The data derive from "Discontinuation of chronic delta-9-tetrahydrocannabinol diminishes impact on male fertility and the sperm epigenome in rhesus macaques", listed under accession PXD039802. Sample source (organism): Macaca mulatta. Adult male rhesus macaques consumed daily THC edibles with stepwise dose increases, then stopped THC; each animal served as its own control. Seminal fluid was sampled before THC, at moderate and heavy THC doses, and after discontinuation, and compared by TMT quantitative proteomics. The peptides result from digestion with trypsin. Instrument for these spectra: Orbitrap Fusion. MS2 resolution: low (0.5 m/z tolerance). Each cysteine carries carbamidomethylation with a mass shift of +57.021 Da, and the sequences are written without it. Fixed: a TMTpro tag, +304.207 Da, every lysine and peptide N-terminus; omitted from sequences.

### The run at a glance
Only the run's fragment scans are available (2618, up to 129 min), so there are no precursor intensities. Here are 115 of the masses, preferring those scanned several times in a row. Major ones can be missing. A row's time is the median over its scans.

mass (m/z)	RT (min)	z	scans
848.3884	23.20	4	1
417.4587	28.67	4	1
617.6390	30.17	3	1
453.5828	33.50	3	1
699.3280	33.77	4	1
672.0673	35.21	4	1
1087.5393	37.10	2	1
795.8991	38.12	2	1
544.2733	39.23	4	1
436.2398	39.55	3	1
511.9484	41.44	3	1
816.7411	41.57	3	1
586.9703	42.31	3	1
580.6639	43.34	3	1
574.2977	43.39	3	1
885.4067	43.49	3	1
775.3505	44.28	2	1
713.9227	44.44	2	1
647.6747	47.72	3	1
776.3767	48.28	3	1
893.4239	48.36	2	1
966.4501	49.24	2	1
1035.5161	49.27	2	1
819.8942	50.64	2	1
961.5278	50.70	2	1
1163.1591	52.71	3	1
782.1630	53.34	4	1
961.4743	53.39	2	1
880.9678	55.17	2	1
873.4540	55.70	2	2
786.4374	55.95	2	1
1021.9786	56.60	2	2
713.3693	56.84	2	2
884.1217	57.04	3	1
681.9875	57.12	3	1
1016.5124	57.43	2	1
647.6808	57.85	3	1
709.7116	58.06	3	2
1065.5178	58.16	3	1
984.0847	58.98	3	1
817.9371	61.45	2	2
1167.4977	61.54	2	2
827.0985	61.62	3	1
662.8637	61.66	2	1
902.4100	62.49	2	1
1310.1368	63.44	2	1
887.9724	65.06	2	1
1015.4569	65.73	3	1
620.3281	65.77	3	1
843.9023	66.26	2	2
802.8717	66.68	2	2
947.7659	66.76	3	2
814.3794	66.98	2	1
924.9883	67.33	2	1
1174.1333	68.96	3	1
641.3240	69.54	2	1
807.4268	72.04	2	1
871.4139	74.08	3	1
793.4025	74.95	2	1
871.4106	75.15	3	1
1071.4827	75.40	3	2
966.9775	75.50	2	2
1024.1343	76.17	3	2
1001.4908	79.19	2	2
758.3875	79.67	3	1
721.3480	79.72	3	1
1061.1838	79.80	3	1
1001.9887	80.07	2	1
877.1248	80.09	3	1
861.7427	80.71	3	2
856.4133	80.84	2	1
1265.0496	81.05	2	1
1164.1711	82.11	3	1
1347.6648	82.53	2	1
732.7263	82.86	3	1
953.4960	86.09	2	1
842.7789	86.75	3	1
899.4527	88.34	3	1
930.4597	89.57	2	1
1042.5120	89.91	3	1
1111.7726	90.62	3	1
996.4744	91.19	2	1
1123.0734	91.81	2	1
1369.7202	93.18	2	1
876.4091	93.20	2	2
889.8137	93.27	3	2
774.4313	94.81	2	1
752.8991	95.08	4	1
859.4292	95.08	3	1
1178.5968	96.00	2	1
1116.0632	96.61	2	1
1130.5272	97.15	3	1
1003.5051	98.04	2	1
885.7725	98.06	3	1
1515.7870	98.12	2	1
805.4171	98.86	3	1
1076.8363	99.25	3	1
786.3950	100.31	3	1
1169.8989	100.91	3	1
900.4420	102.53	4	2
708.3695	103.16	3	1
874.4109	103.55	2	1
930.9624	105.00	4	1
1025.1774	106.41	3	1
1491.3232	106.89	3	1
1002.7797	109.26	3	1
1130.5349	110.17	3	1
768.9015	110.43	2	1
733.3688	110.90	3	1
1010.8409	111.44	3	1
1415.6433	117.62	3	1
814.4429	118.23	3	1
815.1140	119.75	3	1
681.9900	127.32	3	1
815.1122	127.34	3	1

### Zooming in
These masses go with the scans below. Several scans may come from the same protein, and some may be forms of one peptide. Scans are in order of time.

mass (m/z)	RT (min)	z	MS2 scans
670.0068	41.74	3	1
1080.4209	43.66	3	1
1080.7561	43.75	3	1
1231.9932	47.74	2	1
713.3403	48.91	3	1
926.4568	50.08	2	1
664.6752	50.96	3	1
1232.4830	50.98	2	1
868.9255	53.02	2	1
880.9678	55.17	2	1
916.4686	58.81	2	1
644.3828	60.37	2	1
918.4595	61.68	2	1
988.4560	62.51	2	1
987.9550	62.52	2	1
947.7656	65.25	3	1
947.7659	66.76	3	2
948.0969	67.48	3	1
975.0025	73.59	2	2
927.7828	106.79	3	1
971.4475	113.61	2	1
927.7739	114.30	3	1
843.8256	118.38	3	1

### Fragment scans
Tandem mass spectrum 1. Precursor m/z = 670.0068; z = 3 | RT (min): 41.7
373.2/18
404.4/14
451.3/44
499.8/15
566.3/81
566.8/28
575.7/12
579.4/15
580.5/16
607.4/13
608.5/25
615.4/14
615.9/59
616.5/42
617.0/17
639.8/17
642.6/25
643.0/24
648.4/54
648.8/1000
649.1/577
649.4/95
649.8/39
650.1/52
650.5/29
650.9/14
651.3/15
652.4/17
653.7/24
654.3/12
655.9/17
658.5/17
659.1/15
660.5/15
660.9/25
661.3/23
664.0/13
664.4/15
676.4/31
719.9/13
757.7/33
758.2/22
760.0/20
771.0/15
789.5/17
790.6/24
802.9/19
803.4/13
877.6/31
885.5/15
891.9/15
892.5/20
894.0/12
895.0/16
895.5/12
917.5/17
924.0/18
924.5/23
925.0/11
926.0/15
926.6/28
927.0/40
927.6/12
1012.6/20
Matches:
* VGGPM[Oxidation]DASVEEEGVRR (confidence 50%)
Peak identities: y5 (616.5) | y10^2+ (566.3) | b6 (877.6)

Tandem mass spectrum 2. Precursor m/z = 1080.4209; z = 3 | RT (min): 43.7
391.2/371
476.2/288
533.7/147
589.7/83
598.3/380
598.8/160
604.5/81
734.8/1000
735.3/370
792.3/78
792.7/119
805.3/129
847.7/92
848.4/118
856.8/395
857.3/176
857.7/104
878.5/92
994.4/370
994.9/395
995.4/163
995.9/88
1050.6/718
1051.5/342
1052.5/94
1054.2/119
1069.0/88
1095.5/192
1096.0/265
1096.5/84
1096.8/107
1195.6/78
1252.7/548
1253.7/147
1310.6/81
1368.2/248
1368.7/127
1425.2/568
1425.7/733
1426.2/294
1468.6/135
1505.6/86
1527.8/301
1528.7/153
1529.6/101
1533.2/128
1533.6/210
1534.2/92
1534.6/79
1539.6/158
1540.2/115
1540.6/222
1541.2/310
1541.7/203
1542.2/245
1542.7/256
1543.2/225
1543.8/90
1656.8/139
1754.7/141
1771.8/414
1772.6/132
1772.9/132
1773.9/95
Matches:
* SLVCNGDSDCDEDSADEDRCEDSER (confidence 99%)
Peak identities: y3 (391.2) | y7^2+ (476.2) | y8^2+ (533.7) | y9 (1195.6) | y9^2+ (598.3) | y10 (1310.6) | y12^2+ (734.8) | y13^2+ (792.7) | y14^2+ (856.8) | y16^2+ (994.4) | y18^2+ (1095.5) | b3 (604.5) | b5 (878.5) | b7 (1050.6) | b9 (1252.7) | b11 (1527.8) | b12 (1656.8) | b13 (1771.8) | b24^2+ (1533.2) | y12 or b23^2+ (1468.6) | b7 M+1 (1051.5) | b9 M+1 (1253.7) | b11 M+1 (1528.7) | b13 M+1 (1772.6)

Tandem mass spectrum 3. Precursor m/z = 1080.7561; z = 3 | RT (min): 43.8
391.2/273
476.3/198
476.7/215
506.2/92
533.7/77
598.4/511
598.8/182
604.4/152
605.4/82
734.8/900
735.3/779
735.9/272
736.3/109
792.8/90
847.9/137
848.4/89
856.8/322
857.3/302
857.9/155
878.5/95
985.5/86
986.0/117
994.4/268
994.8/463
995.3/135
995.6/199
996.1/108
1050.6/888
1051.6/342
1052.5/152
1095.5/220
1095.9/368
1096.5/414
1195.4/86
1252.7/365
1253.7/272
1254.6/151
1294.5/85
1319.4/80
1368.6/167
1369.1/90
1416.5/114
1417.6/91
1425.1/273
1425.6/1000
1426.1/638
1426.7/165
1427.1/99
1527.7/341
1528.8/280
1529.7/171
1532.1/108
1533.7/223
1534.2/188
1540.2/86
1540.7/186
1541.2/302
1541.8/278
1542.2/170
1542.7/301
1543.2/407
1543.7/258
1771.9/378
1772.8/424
Matches: unassigned

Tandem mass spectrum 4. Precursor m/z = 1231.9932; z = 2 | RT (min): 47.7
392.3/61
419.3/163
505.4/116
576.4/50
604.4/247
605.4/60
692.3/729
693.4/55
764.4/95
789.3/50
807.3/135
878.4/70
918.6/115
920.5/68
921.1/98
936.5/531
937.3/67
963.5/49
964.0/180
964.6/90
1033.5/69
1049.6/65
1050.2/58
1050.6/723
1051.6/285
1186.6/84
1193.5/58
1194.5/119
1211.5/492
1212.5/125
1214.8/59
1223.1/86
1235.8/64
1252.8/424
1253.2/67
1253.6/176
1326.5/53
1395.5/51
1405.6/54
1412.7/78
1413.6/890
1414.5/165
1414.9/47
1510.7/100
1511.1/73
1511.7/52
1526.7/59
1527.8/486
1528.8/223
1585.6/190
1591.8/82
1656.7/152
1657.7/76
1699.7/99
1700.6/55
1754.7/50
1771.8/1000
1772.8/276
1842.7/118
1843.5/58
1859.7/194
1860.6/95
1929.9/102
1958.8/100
Against scan 2, the neutral mass is about 776.27 Da lighter. Shared peaks include scan 2's b3, b7, b9, b11, b12 and b13. Shifted by that mass: that scan's y9 to 419.3 (y3 here).
Matches:
* SLVCNGDSDCDEDSADEDR (confidence 99%)
Peak identities: y3 (419.3) | y6 (692.3) | y7 (807.3) | y8 (936.5) | y10 (1211.5) | y11 (1326.5) | y12 (1413.6) | y14 (1585.6) | y15 (1699.7) | y16 (1859.7) | y17 (1958.8) | b1 (392.3) | b2 (505.4) | b3 (604.4) | b4 (764.4) | b7 (1050.6) | b9 (1252.8) | b10 (1412.7) | b11 (1527.8) | b12 (1656.7) | b13 (1771.8) | b15 (1929.9) | y7-18 (789.3) | y10-18 (1193.5) | y10-17 (1194.5) | y12-18 (1395.5) | y16-17 (1842.7) | b6-17 (918.6) | b9-17 (1235.8) | b11-17 (1510.7) | b13-17 (1754.7) | a3 (576.4) | parent-18^2+ (1223.1) | y6 M+1 (693.4) | y8 M+1 (937.3) | y10 M+1 (1212.5) | y12 M+1 (1414.5) | b11 M+1 (1528.8) | b12 M+1 (1657.7) | y15 M+1 (1700.6) | b13 M+1 (1772.8) | y16-17 M+1 (1843.5) | y16 M+1 (1860.6)

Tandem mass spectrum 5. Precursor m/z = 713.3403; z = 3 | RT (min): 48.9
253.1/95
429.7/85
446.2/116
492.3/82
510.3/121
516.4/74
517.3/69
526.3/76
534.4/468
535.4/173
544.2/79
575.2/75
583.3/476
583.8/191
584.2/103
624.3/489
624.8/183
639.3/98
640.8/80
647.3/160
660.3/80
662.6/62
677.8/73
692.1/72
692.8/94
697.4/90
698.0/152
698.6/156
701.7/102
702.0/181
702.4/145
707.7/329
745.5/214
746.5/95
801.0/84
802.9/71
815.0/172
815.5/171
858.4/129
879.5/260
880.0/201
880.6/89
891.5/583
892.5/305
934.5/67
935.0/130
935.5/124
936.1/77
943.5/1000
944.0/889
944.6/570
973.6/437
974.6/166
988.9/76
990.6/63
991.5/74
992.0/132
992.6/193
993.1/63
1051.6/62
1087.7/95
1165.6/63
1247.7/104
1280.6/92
Matches:
* TQPNLDNCPFHEQPH (confidence 99%)
Peak identities: y2 (253.1) | y4 (510.3) | y5 (647.3) | y7 (891.5) | y7^2+ (446.2) | y8 (1051.6) | y8^2+ (526.3) | y9 (1165.6) | y9^2+ (583.3) | y10 (1280.6) | y10^2+ (640.8) | y11^2+ (697.4) | y13^2+ (802.9) | b2 (534.4) | b4 (745.5) | b6 (973.6) | b7 (1087.7) | b7^2+ (544.2) | b8 (1247.7) | b8^2+ (624.3) | b11^2+ (815.0) | b12^2+ (879.5) | b13^2+ (943.5) | b14^2+ (992.0) | y4-18 (492.3) | b2-18 (516.4) | b13-18^2+ (934.5) | parent-18^3+ (707.7) | b2 M+1 (535.4) | y7 M+1 (892.5) | b6 M+1 (974.6)

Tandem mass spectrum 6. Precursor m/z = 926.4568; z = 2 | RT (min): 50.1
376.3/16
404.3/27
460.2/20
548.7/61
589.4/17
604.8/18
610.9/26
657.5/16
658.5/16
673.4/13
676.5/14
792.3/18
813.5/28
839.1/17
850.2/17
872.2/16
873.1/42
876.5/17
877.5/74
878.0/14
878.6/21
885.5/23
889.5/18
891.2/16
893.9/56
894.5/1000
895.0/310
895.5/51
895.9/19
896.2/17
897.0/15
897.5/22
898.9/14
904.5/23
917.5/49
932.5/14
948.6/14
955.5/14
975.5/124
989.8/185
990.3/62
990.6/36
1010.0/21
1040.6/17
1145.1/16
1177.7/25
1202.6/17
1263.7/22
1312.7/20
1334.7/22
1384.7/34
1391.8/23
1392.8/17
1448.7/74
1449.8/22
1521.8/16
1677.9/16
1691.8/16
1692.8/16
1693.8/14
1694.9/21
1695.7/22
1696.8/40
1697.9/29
Matches:
* VGGPM[Oxidation]DASVEEEGVR (confidence 90%)
Peak identities: y5 (589.4) | y8 (904.5) | y9 (975.5) | y12 (1334.7) | y13 (1391.8) | y14 (1448.7) | b1 (404.3) | b6 (877.5) | b10 (1263.7) | b14 (1677.9) | parent-18^2+ (917.5) | y14 M+1 (1449.8)

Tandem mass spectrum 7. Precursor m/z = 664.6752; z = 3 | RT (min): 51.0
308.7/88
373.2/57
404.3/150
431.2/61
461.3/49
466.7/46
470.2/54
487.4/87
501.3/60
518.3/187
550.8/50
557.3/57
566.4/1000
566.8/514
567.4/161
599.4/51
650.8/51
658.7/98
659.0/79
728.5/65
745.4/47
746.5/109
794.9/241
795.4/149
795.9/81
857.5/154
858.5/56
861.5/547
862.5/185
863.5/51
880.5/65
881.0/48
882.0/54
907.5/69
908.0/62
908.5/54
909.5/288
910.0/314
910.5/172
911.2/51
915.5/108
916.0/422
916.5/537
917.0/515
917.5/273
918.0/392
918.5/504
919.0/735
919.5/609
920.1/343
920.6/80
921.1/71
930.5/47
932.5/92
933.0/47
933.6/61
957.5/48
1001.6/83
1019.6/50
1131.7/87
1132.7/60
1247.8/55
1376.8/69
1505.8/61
Matches:
* VGGPMDASVEEEGVRR (confidence 99%)
Peak identities: y4 (487.4) | y6 (745.4) | y6^2+ (373.2) | y10 (1131.7) | y10^2+ (566.4) | y15^2+ (794.9) | b1 (404.3) | b2 (461.3) | b3 (518.3) | b5 (746.5) | b6 (861.5) | b7 (932.5) | b8 (1019.6) | b10 (1247.8) | b11 (1376.8) | b12 (1505.8) | b15^2+ (909.5) | y5-17 (599.4) | y7-17 (857.5) | y10-18^2+ (557.3) | b7-17 (915.5) | b8-18 (1001.6) | b9-18^2+ (550.8) | parent-18^3+ (658.7) | y7-17 M+1 (858.5) | b6 M+1 (862.5) | y10 M+1 (1132.7)

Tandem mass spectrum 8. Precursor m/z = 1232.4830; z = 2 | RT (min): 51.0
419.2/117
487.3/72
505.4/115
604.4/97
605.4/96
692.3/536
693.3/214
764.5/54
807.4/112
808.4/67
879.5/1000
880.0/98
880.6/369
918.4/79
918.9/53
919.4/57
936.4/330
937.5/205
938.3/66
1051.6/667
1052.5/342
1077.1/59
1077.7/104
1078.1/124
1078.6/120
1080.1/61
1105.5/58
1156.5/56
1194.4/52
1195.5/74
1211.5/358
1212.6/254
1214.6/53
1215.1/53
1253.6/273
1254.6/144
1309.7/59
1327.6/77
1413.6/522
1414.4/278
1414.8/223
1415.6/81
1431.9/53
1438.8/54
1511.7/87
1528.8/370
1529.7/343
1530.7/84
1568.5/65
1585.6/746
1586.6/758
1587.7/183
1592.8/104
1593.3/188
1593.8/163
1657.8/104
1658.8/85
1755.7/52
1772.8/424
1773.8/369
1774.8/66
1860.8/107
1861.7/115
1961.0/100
Compared with scan 4, this peptide measures about 0.98 Da heavier. The peaks in common include scan 4's b4, y3, y6, y7, y8, y10, y12 and y14.
Matches:
* SLVCN[Deamidated]GDSDCDEDSADEDR (confidence 95%)
Peak identities: y3 (419.2) | y5 (605.4) | y6 (692.3) | y7 (807.4) | y8 (936.4) | y10 (1211.5) | y12 (1413.6) | y14 (1585.6) | y16 (1860.8) | b2 (505.4) | b3 (604.4) | b4 (764.5) | b5 (879.5) | b7 (1051.6) | b9 (1253.6) | b12 (1657.8) | b13 (1772.8) | y10-17 (1194.4) | y14-17 (1568.5) | b2-18 (487.3) | b11-17 (1511.7) | b13-17 (1755.7) | b11 or y13 (1528.8) | y6 M+1 (693.3) | y7 M+1 (808.4) | y8 M+1 (937.5) | b7 M+1 (1052.5) | y10 M+1 (1212.6) | b9 M+1 (1254.6) | y12 M+1 (1414.4) | y14 M+1 (1586.6) | b12 M+1 (1658.8) | b13 M+1 (1773.8) | y16 M+1 (1861.7)

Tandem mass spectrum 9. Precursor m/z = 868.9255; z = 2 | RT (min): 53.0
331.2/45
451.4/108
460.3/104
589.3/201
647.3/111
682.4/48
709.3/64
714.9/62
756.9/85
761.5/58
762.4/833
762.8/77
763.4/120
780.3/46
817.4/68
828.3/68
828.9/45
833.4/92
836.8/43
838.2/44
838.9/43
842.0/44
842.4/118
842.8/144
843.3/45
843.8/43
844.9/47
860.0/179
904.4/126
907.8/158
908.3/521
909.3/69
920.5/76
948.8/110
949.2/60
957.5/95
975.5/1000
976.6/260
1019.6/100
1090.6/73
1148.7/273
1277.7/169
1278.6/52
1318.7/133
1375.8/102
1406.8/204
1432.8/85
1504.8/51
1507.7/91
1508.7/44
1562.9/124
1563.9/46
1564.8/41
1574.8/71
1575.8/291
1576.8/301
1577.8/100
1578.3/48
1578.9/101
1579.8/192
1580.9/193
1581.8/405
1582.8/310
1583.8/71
Against scan 6, this peptide measures about 115.06 Da lighter. Recurring here: scan 6's y5, y8 and y9. Moved by the same mass: that scan's b6 to 762.4 (b5 here), b10 to 1148.7 (b9 here), b14 to 1562.9 (b13 here).
Matches:
* GGPMDASVEEEGVR (confidence 99%)
Peak identities: y3 (331.2) | y4 (460.3) | y5 (589.3) | y7 (817.4) | y8 (904.4) | y9 (975.5) | y10 (1090.6) | y12 (1318.7) | y13 (1375.8) | b4 (647.3) | b5 (762.4) | b6 (833.4) | b7 (920.5) | b8 (1019.6) | b9 (1148.7) | b10 (1277.7) | b11 (1406.8) | b13 (1562.9) | y9-18 (957.5) | parent-18^2+ (860.0) | y9 M+1 (976.6) | b10 M+1 (1278.6) | b13 M+1 (1563.9)

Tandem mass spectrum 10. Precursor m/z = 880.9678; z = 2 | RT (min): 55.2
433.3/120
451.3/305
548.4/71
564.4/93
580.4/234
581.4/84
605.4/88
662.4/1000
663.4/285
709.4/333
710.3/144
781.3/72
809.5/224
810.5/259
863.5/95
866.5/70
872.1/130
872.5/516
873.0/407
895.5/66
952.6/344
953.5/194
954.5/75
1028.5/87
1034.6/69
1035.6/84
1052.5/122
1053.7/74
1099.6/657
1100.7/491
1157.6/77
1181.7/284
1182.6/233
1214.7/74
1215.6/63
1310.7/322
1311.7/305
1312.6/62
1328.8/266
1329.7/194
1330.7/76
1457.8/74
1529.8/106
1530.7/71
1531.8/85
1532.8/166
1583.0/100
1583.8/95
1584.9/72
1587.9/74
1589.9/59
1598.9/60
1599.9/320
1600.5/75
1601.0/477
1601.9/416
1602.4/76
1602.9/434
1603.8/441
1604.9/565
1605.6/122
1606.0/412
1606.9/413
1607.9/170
Matches:
* QNDFGSVEEK (confidence 99%)
Peak identities: y1 (451.3) | y2 (580.4) | y3 (709.4) | y5 (895.5) | y6 (952.6) | y7 (1099.6) | y8 (1214.7) | y9 (1328.8) | b1 (433.3) | b3 (662.4) | b4 (809.5) | b5 (866.5) | b7 (1052.5) | b8 (1181.7) | b9 (1310.7) | b7-18 (1034.6) | b7-17 (1035.6) | a4 (781.3) | parent-18^2+ (872.1) | y2 M+1 (581.4) | b3 M+1 (663.4) | y3 M+1 (710.3) | b7 M+1 (1053.7) | y7 M+1 (1100.7) | b8 M+1 (1182.6) | y8 M+1 (1215.6) | b9 M+1 (1311.7) | y9 M+1 (1329.7)

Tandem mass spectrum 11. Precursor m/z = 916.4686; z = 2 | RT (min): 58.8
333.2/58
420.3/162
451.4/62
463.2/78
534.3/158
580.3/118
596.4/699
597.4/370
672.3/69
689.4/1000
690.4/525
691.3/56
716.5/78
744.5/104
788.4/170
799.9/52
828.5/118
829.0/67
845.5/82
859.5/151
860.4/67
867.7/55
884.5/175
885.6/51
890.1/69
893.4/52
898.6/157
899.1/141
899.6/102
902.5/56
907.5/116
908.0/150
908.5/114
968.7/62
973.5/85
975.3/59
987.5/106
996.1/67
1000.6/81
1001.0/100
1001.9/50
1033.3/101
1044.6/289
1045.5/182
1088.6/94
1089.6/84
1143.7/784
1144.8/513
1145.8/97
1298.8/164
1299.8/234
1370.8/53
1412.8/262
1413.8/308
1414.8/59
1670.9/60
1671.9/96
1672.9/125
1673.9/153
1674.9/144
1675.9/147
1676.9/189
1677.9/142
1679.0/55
Matches:
* DNPLTQAVPECQR (confidence 99%)
Peak identities: y3 (463.2) | y5 (689.4) | y6 (788.4) | y7 (859.5) | y8 (987.5) | y9 (1088.6) | y11 (1298.8) | y12 (1412.8) | b1 (420.3) | b2 (534.3) | b4 (744.5) | b5 (845.5) | b6 (973.5) | b7 (1044.6) | b8 (1143.7) | y5-17 (672.3) | b5-17 (828.5) | a4 (716.5) | parent-18^2+ (907.5) | y5 M+1 (690.4) | y7 M+1 (860.4) | b7 M+1 (1045.5) | b8 M+1 (1144.8)

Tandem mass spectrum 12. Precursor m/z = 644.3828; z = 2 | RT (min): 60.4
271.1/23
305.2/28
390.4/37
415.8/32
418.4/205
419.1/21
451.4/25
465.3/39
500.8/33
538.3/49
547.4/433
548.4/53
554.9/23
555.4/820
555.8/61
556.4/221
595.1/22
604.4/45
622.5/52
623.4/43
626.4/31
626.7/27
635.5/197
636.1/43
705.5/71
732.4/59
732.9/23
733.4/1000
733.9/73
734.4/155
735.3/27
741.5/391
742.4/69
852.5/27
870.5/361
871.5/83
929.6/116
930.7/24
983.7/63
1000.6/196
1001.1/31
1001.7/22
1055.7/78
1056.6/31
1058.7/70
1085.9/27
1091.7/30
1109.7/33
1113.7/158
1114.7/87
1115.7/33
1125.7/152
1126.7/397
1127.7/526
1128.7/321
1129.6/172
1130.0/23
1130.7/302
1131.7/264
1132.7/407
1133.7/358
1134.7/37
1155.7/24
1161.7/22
Matches:
* LEGEPVALR (confidence 99%)
Peak identities: y5 (555.4) | y7 (741.5) | y8 (870.5) | b1 (418.4) | b2 (547.4) | b3 (604.4) | b4 (733.4) | b6 (929.6) | b7 (1000.6) | b8 (1113.7) | y2-17 (271.1) | y5-17 (538.3) | y8-18 (852.5) | a1 (390.4) | a4 (705.5) | parent-18^2+ (635.5) | b2 M+1 (548.4) | y7 M+1 (742.4) | y8 M+1 (871.5) | b6 M+1 (930.7) | b8 M+1 (1114.7)

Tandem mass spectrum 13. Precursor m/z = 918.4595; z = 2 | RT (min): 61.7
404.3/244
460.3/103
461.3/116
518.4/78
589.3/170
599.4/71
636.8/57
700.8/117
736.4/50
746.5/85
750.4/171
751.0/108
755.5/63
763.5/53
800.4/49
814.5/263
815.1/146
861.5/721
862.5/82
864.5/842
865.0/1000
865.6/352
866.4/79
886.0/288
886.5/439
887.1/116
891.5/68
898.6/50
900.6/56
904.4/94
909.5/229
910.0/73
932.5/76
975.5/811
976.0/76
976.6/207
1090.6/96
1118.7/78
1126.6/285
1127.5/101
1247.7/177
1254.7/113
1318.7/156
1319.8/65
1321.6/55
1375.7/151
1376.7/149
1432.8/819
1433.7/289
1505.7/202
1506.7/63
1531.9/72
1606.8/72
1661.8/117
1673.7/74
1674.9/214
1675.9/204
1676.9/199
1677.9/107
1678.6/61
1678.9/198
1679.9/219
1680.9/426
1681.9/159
Relative to scan 6, this peptide measures about 15.99 Da lighter. The peaks in common include scan 6's b1, y5, y8 and y9. Moved by the same mass: that scan's b6 to 861.5, b10 to 1247.7, b14 to 1661.8, y12 to 1318.7, y13 to 1375.7.
Matches:
* VGGPMDASVEEEGVR (confidence 99%)
Peak identities: y4 (460.3) | y5 (589.3) | y8 (904.4) | y9 (975.5) | y10 (1090.6) | y12 (1318.7) | y13 (1375.7) | y14 (1432.8) | b1 (404.3) | b2 (461.3) | b3 (518.4) | b5 (746.5) | b6 (861.5) | b7 (932.5) | b9 (1118.7) | b10 (1247.7) | b11 (1376.7) | b12 (1505.7) | b14 (1661.8) | y7-17 (800.4) | y8-18 (886.5) | parent-18^2+ (909.5) | b6 M+1 (862.5) | y12 M+1 (1319.8) | y14 M+1 (1433.7) | b12 M+1 (1506.7)

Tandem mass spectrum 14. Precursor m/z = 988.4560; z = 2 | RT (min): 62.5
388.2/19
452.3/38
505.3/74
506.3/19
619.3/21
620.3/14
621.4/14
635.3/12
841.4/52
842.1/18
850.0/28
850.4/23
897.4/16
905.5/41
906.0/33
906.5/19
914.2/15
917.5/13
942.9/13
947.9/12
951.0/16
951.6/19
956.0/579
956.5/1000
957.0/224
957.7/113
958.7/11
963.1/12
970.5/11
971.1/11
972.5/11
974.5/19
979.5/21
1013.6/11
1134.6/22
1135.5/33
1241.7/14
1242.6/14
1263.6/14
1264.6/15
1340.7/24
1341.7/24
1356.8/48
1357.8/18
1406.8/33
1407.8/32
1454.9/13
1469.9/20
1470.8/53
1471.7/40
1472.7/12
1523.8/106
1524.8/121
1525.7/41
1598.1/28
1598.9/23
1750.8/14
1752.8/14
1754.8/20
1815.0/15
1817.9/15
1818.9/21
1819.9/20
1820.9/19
Matches:
* M[Oxidation]PYECGPSLDVCAR via the M+1 peak (confidence 99%)
Peak identities: y4 (505.3) | y10 (1134.6) | y13 (1523.8) | b1 (452.3) | b4 (841.4) | b10 (1470.8) | y9-18 (956.5) | y4 M+1 (506.3) | b10 M+1 (1471.7) | y13 M+1 (1524.8)

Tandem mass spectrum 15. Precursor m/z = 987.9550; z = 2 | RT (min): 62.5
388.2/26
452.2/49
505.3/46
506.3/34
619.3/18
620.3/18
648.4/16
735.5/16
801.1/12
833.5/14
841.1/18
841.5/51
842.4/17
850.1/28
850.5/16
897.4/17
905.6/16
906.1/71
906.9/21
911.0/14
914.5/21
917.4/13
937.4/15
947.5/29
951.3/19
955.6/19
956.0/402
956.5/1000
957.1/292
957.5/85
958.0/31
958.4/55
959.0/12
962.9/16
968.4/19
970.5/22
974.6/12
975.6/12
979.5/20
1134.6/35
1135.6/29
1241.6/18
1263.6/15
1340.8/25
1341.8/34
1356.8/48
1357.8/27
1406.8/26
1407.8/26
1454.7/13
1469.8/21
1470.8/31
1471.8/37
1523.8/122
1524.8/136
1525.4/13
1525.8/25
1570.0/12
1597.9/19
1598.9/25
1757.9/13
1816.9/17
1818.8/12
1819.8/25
Matches:
* M[Oxidation]PYECGPSLDVCAR (confidence 99%)
Peak identities: y4 (505.3) | y5 (620.3) | y10 (1134.6) | y13 (1523.8) | b1 (452.2) | b4 (841.5) | b10 (1470.8) | y3-18 (388.2) | y9-18 (956.5) | b4 M+1 (842.4) | y10 M+1 (1135.6) | y13 M+1 (1524.8)

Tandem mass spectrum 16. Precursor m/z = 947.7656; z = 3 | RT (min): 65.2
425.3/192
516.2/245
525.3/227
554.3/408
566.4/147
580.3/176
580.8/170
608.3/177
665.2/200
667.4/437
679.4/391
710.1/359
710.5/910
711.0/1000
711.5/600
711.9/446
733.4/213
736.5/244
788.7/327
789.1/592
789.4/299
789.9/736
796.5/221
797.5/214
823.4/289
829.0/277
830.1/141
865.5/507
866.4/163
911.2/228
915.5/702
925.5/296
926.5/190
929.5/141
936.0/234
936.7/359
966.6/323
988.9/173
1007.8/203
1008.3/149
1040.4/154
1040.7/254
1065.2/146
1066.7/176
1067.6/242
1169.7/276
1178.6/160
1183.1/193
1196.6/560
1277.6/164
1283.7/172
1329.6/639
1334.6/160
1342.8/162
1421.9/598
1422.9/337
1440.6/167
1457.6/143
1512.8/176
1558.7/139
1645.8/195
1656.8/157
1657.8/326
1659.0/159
Matches:
* TCIGETTESTQCEDEELEHLR (confidence 99%)
Peak identities: y3 (425.3) | y4 (554.3) | y5 (667.4) | y6 (796.5) | y7 (925.5) | y8 (1040.7) | y9 (1169.7) | y10 (1329.6) | y10^2+ (665.2) | y11 (1457.6) | y12 (1558.7) | y13 (1645.8) | y13^2+ (823.4) | y16^2+ (988.9) | b2 (566.4) | b3 (679.4) | b4 (736.5) | b5 (865.5) | b6 (966.6) | b7 (1067.6) | b8 (1196.6) | b9 (1283.7) | b11 (1512.8) | b19^2+ (1277.6) | y11-17 (1440.6) | y15-18^2+ (929.5) | b8-18 (1178.6) | b5 M+1 (866.4) | y7 M+1 (926.5)

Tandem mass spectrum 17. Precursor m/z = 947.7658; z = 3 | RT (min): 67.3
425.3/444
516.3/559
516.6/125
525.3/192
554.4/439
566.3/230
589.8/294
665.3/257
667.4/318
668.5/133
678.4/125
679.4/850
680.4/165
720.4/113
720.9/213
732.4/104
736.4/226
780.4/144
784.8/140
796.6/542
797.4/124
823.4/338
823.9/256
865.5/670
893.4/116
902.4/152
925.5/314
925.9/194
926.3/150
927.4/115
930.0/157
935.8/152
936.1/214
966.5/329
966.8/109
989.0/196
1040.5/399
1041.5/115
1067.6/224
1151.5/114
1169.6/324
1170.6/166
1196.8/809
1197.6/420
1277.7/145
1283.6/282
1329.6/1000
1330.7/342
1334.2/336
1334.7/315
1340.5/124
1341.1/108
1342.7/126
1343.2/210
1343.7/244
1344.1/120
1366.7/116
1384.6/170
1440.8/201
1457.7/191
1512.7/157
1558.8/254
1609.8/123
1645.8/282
The same precursor as scan 16, but 2 min later. Recurring here: scan 16's y9, y10, y10^2+, y11, y12, y13, y13^2+ and y16^2+.
Matches:
* TCIGETTESTQCEDEELEHLR (confidence 99%)
Peak identities: y3 (425.3) | y4 (554.4) | y5 (667.4) | y6 (796.6) | y7 (925.5) | y8 (1040.5) | y9 (1169.6) | y10 (1329.6) | y10^2+ (665.3) | y11 (1457.7) | y12 (1558.8) | y13 (1645.8) | y13^2+ (823.4) | y16^2+ (989.0) | b2 (566.3) | b3 (679.4) | b4 (736.4) | b5 (865.5) | b6 (966.5) | b7 (1067.6) | b8 (1196.8) | b9 (1283.6) | b10 (1384.6) | b11 (1512.7) | b19^2+ (1277.7) | b20^2+ (1334.2) | y9-18 (1151.5) | y11-18^2+ (720.4) | b10-18 (1366.7) | y5 M+1 (668.5) | b3 M+1 (680.4) | y6 M+1 (797.4) | y8 M+1 (1041.5) | y9 M+1 (1170.6) | b8 M+1 (1197.6) | y10 M+1 (1330.7)

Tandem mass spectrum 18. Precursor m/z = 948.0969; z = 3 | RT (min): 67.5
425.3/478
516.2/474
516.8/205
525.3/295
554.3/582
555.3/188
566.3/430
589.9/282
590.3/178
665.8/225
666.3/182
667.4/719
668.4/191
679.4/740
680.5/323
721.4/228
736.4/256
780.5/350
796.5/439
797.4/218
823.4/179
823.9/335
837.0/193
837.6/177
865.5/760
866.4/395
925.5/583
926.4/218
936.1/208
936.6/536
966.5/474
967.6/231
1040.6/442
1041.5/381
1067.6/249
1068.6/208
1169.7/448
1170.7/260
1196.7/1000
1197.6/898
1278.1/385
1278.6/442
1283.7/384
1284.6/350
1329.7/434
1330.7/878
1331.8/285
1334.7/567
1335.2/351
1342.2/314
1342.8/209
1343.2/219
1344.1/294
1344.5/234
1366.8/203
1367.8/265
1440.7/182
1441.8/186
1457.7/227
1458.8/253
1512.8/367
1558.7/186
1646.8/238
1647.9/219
Matches:
* TCIGETTESTQCEDEELEHLR via the M+1 peak (confidence 35%)
* TCIGETTESTQ[Deamidated]CEDEELEHLR (confidence 10%)
Deamidation and a 13C precursor both add about 1 Da.
Peak identities, taking the likeliest candidate: y3 (425.3) | y4 (554.3) | y5 (667.4) | y6 (796.5) | y7 (925.5) | y8 (1040.6) | y9 (1169.7) | y10 (1329.7) | y11 (1457.7) | y12 (1558.7) | y13^2+ (823.4) | b2 (566.3) | b3 (679.4) | b4 (736.4) | b5 (865.5) | b6 (966.5) | b7 (1067.6) | b8 (1196.7) | b9 (1283.7) | b11 (1512.8) | b12^2+ (837.0) | y11-17 (1440.7) | y4 M+1 (555.3) | y5 M+1 (668.4) | b3 M+1 (680.5) | y6 M+1 (797.4) | b5 M+1 (866.4) | y7 M+1 (926.4) | b6 M+1 (967.6) | b7 M+1 (1068.6) | y9 M+1 (1170.7) | b8 M+1 (1197.6) | b9 M+1 (1284.6) | y11-17 M+1 (1441.8) | y11 M+1 (1458.8)

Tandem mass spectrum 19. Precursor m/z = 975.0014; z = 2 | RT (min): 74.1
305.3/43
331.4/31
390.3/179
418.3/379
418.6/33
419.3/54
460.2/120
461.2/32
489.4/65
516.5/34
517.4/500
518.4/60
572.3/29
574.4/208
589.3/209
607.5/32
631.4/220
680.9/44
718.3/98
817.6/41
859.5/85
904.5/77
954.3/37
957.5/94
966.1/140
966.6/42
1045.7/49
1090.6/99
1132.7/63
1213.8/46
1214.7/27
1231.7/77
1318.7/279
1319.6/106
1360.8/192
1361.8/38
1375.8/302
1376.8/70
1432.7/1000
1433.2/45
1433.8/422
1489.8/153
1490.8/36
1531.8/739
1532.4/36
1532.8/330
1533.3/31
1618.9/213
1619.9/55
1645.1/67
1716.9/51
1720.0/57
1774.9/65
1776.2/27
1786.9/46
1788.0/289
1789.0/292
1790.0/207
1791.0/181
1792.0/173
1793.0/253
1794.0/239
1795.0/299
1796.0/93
Compared with scan 13, the neutral mass is about 113.08 Da heavier. Shared peaks include that scan's y4, y5, y8, y10, y12, y13 and y14. Moved by the same mass: that scan's b1 to 517.4 (b2 here), b2 to 574.4 (b3 here), b3 to 631.4 (b4 here), b5 to 859.5 (b6 here), b7 to 1045.7 (b8 here).
Matches:
* LVGGPMDASVEEEGVR (confidence 99%)
Peak identities: y3 (331.4) | y4 (460.2) | y5 (589.3) | y6 (718.3) | y7 (817.6) | y8 (904.5) | y10 (1090.6) | y12 (1318.7) | y13 (1375.8) | y14 (1432.7) | y15 (1531.8) | b1 (418.3) | b2 (517.4) | b3 (574.4) | b4 (631.4) | b6 (859.5) | b8 (1045.7) | b9 (1132.7) | b10 (1231.7) | b11 (1360.8) | b12 (1489.8) | b13 (1618.9) | b15 (1774.9) | y5-17 (572.3) | b10-18 (1213.8) | a1 (390.3) | a2 (489.4) | y9-18 or b7-17 (957.5) | parent-18^2+ (966.1) | y4 M+1 (461.2) | b2 M+1 (518.4) | b10-18 M+1 (1214.7) | y12 M+1 (1319.6) | b11 M+1 (1361.8) | y13 M+1 (1376.8) | b12 M+1 (1490.8) | b13 M+1 (1619.9)

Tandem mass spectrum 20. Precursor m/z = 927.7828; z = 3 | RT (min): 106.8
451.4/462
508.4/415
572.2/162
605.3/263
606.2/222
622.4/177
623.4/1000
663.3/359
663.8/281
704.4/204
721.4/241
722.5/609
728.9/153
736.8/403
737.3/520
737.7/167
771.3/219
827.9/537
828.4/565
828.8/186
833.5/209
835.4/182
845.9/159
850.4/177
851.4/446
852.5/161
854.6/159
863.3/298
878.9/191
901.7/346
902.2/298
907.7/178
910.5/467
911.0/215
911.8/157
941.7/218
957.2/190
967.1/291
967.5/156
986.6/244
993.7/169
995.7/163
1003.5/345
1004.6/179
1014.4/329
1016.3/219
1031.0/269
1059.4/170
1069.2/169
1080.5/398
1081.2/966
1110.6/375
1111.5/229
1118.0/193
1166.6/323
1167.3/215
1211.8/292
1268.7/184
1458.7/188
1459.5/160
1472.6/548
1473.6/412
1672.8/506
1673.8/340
Matches:
* EASECEEEGFSICVEVNGK (confidence 90%)
Peak identities: y1 (451.4) | y2 (508.4) | y3 (622.4) | y5 (850.4) | y10^2+ (728.9) | b8 (1268.7) | b9^2+ (663.3) | b10 (1472.6) | b10^2+ (737.3) | b12 (1672.8) | b16^2+ (1080.5) | y3-17 (605.3) | y5-17 (833.5) | b5-18 (863.3) | b11-18^2+ (771.3) | b12-18^2+ (827.9) | y4-17 or b4-17 (704.4) | y4 or b4 (721.4) | y15^2+ or b15^2+ (1031.0) | b10 M+1 (1473.6) | b12 M+1 (1673.8)

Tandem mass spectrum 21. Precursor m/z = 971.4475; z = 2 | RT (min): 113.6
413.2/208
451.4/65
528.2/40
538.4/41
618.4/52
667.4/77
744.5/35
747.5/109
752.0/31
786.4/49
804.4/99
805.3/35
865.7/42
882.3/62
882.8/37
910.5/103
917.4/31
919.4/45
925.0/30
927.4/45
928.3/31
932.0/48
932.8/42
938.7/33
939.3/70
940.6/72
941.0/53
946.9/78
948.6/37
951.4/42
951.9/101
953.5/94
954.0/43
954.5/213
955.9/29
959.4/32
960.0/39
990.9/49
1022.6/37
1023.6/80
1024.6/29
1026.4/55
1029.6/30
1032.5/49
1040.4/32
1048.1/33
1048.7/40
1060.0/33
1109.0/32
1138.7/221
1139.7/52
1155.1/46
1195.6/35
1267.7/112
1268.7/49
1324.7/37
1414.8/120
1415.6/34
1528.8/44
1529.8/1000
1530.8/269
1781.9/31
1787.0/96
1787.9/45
Matches:
* ALEEYLDEFDPCH (confidence 99%)
Peak identities: y3 (413.2) | y4 (528.2) | y6 (804.4) | y7 (919.4) | y8 (1032.5) | y9 (1195.6) | y10 (1324.7) | b3 (618.4) | b4 (747.5) | b5 (910.5) | b6 (1023.6) | b7 (1138.7) | b8 (1267.7) | b9 (1414.8) | b10 (1529.8) | b12 (1787.0) | y6-18 (786.4) | y6 M+1 (805.3) | b6 M+1 (1024.6) | b7 M+1 (1139.7) | b8 M+1 (1268.7) | b10 M+1 (1530.8) | b12 M+1 (1787.9)

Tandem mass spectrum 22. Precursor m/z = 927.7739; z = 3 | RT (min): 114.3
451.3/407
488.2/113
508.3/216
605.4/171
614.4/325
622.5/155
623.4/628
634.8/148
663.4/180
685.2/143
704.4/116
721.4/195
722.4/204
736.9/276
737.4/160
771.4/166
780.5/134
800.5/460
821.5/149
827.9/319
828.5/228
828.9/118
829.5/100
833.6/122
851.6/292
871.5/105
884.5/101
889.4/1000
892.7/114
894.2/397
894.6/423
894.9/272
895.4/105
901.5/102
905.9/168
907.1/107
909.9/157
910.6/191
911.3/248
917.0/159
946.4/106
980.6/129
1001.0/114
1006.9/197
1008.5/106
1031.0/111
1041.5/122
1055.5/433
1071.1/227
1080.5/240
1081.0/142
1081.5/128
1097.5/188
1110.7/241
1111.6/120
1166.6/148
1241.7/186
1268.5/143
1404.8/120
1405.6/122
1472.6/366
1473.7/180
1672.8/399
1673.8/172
The same precursor as scan 20, but 8 min later. Shared peaks include that scan's b9^2+, b10, b10^2+, b12, b16^2+, y1, y2 and y3.
Matches:
* EASECEEEGFSICVEVNGK (confidence 90%)
Peak identities: y1 (451.3) | y2 (508.3) | y3 (622.5) | b8 (1268.5) | b9^2+ (663.4) | b10 (1472.6) | b10^2+ (736.9) | b11^2+ (780.5) | b12 (1672.8) | b13^2+ (917.0) | b16^2+ (1080.5) | y3-17 (605.4) | y4-17 (704.4) | b11-18^2+ (771.4) | b12-18^2+ (827.9) | y4 or b4 (721.4) | y15^2+ or b15^2+ (1031.0) | b10 M+1 (1473.7) | b12 M+1 (1673.8)

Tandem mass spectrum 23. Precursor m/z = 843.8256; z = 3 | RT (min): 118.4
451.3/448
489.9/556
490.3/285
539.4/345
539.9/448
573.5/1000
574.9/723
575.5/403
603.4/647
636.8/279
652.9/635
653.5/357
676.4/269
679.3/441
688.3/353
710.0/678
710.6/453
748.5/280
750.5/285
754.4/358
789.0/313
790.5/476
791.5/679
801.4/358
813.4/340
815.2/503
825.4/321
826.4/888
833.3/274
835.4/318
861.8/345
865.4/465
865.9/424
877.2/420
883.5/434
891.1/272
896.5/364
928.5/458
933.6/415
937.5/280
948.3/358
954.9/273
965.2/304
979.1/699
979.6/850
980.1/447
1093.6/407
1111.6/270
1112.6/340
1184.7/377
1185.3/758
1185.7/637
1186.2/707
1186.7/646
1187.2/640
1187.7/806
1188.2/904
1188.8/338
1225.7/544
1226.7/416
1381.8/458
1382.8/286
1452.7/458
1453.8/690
Matches:
* KQIVAGVNYFLDVELGR (confidence 99%)
Peak identities: y5 (573.5) | y6 (688.3) | y7 (801.4) | y9 (1111.6) | y10 (1225.7) | y12 (1381.8) | y13 (1452.7) | y15^2+ (833.3) | b3^2+ (489.9) | b4^2+ (539.4) | b5^2+ (574.9) | b8^2+ (710.0) | b9^2+ (791.5) | b10^2+ (865.4) | b12^2+ (979.1) | y10 M+1 (1226.7) | y12 M+1 (1382.8)

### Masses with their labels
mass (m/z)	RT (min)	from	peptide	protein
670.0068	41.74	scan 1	VGGPM[Oxidation]DASVEEEGVRR (uncertain)	CST3, if the peptide is right
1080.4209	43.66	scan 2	SLVCNGDSDCDEDSADEDRCEDSER	Complement component C7 (A0A1D5Q0A8)
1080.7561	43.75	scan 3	unassigned	-
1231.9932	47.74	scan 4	SLVCNGDSDCDEDSADEDR	Complement component C7 (A0A1D5Q0A8)
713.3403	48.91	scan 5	TQPNLDNCPFHEQPH	CST3
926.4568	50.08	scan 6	VGGPM[Oxidation]DASVEEEGVR	CST3
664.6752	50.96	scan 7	VGGPMDASVEEEGVRR	CST3
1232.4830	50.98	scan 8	SLVCN[Deamidated]GDSDCDEDSADEDR	Complement component C7 (A0A1D5Q0A8)
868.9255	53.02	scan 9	GGPMDASVEEEGVR	CST3
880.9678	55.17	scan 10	QNDFGSVEEK	Complement component C7 (A0A1D5Q0A8)
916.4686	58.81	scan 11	DNPLTQAVPECQR	Complement component C7 (A0A1D5Q0A8)
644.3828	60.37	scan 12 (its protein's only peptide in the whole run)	LEGEPVALR	Interleukin-1 receptor type 2 (A0A8J8XTE9) (rests on one peptide)
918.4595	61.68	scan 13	VGGPMDASVEEEGVR	CST3
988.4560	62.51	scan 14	M[Oxidation]PYECGPSLDVCAR via the M+1 peak	Complement component C7 (A0A1D5Q0A8)
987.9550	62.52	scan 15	M[Oxidation]PYECGPSLDVCAR	Complement component C7 (A0A1D5Q0A8)
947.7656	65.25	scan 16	TCIGETTESTQCEDEELEHLR	Complement component C7 (A0A1D5Q0A8)
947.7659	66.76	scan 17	TCIGETTESTQCEDEELEHLR	Complement component C7 (A0A1D5Q0A8)
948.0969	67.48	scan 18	TCIGETTESTQCEDEELEHLR via the M+1 peak (only a guess)	Complement component C7 (A0A1D5Q0A8), if the peptide is right
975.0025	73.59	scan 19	LVGGPMDASVEEEGVR	CST3
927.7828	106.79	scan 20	EASECEEEGFSICVEVNGK	Complement component C7 (A0A1D5Q0A8)
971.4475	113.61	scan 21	ALEEYLDEFDPCH	Complement component C7 (A0A1D5Q0A8)
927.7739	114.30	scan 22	EASECEEEGFSICVEVNGK	Complement component C7 (A0A1D5Q0A8)
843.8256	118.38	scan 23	KQIVAGVNYFLDVELGR	CST3

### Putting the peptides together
- Scans 2, 4, 8, 10, 11, 14, 15, 16, 17, 20, 21 and 22: 8 peptides of Complement component C7 (C7, A0A1D5Q0A8). These scans cover residues 112-136, 338-347, 456-468, 546-566, 704-716, 729-742 and 805-823 of its 855 residues. Scan 18 may belong here too.
- Scans 5, 6, 7, 9, 13, 19 and 23: 6 peptides of Cystatin-C (CST3, O19092). These scans cover residues 35-51, 80-96 and 102-116 of its 146 residues. Scan 1 may belong here too.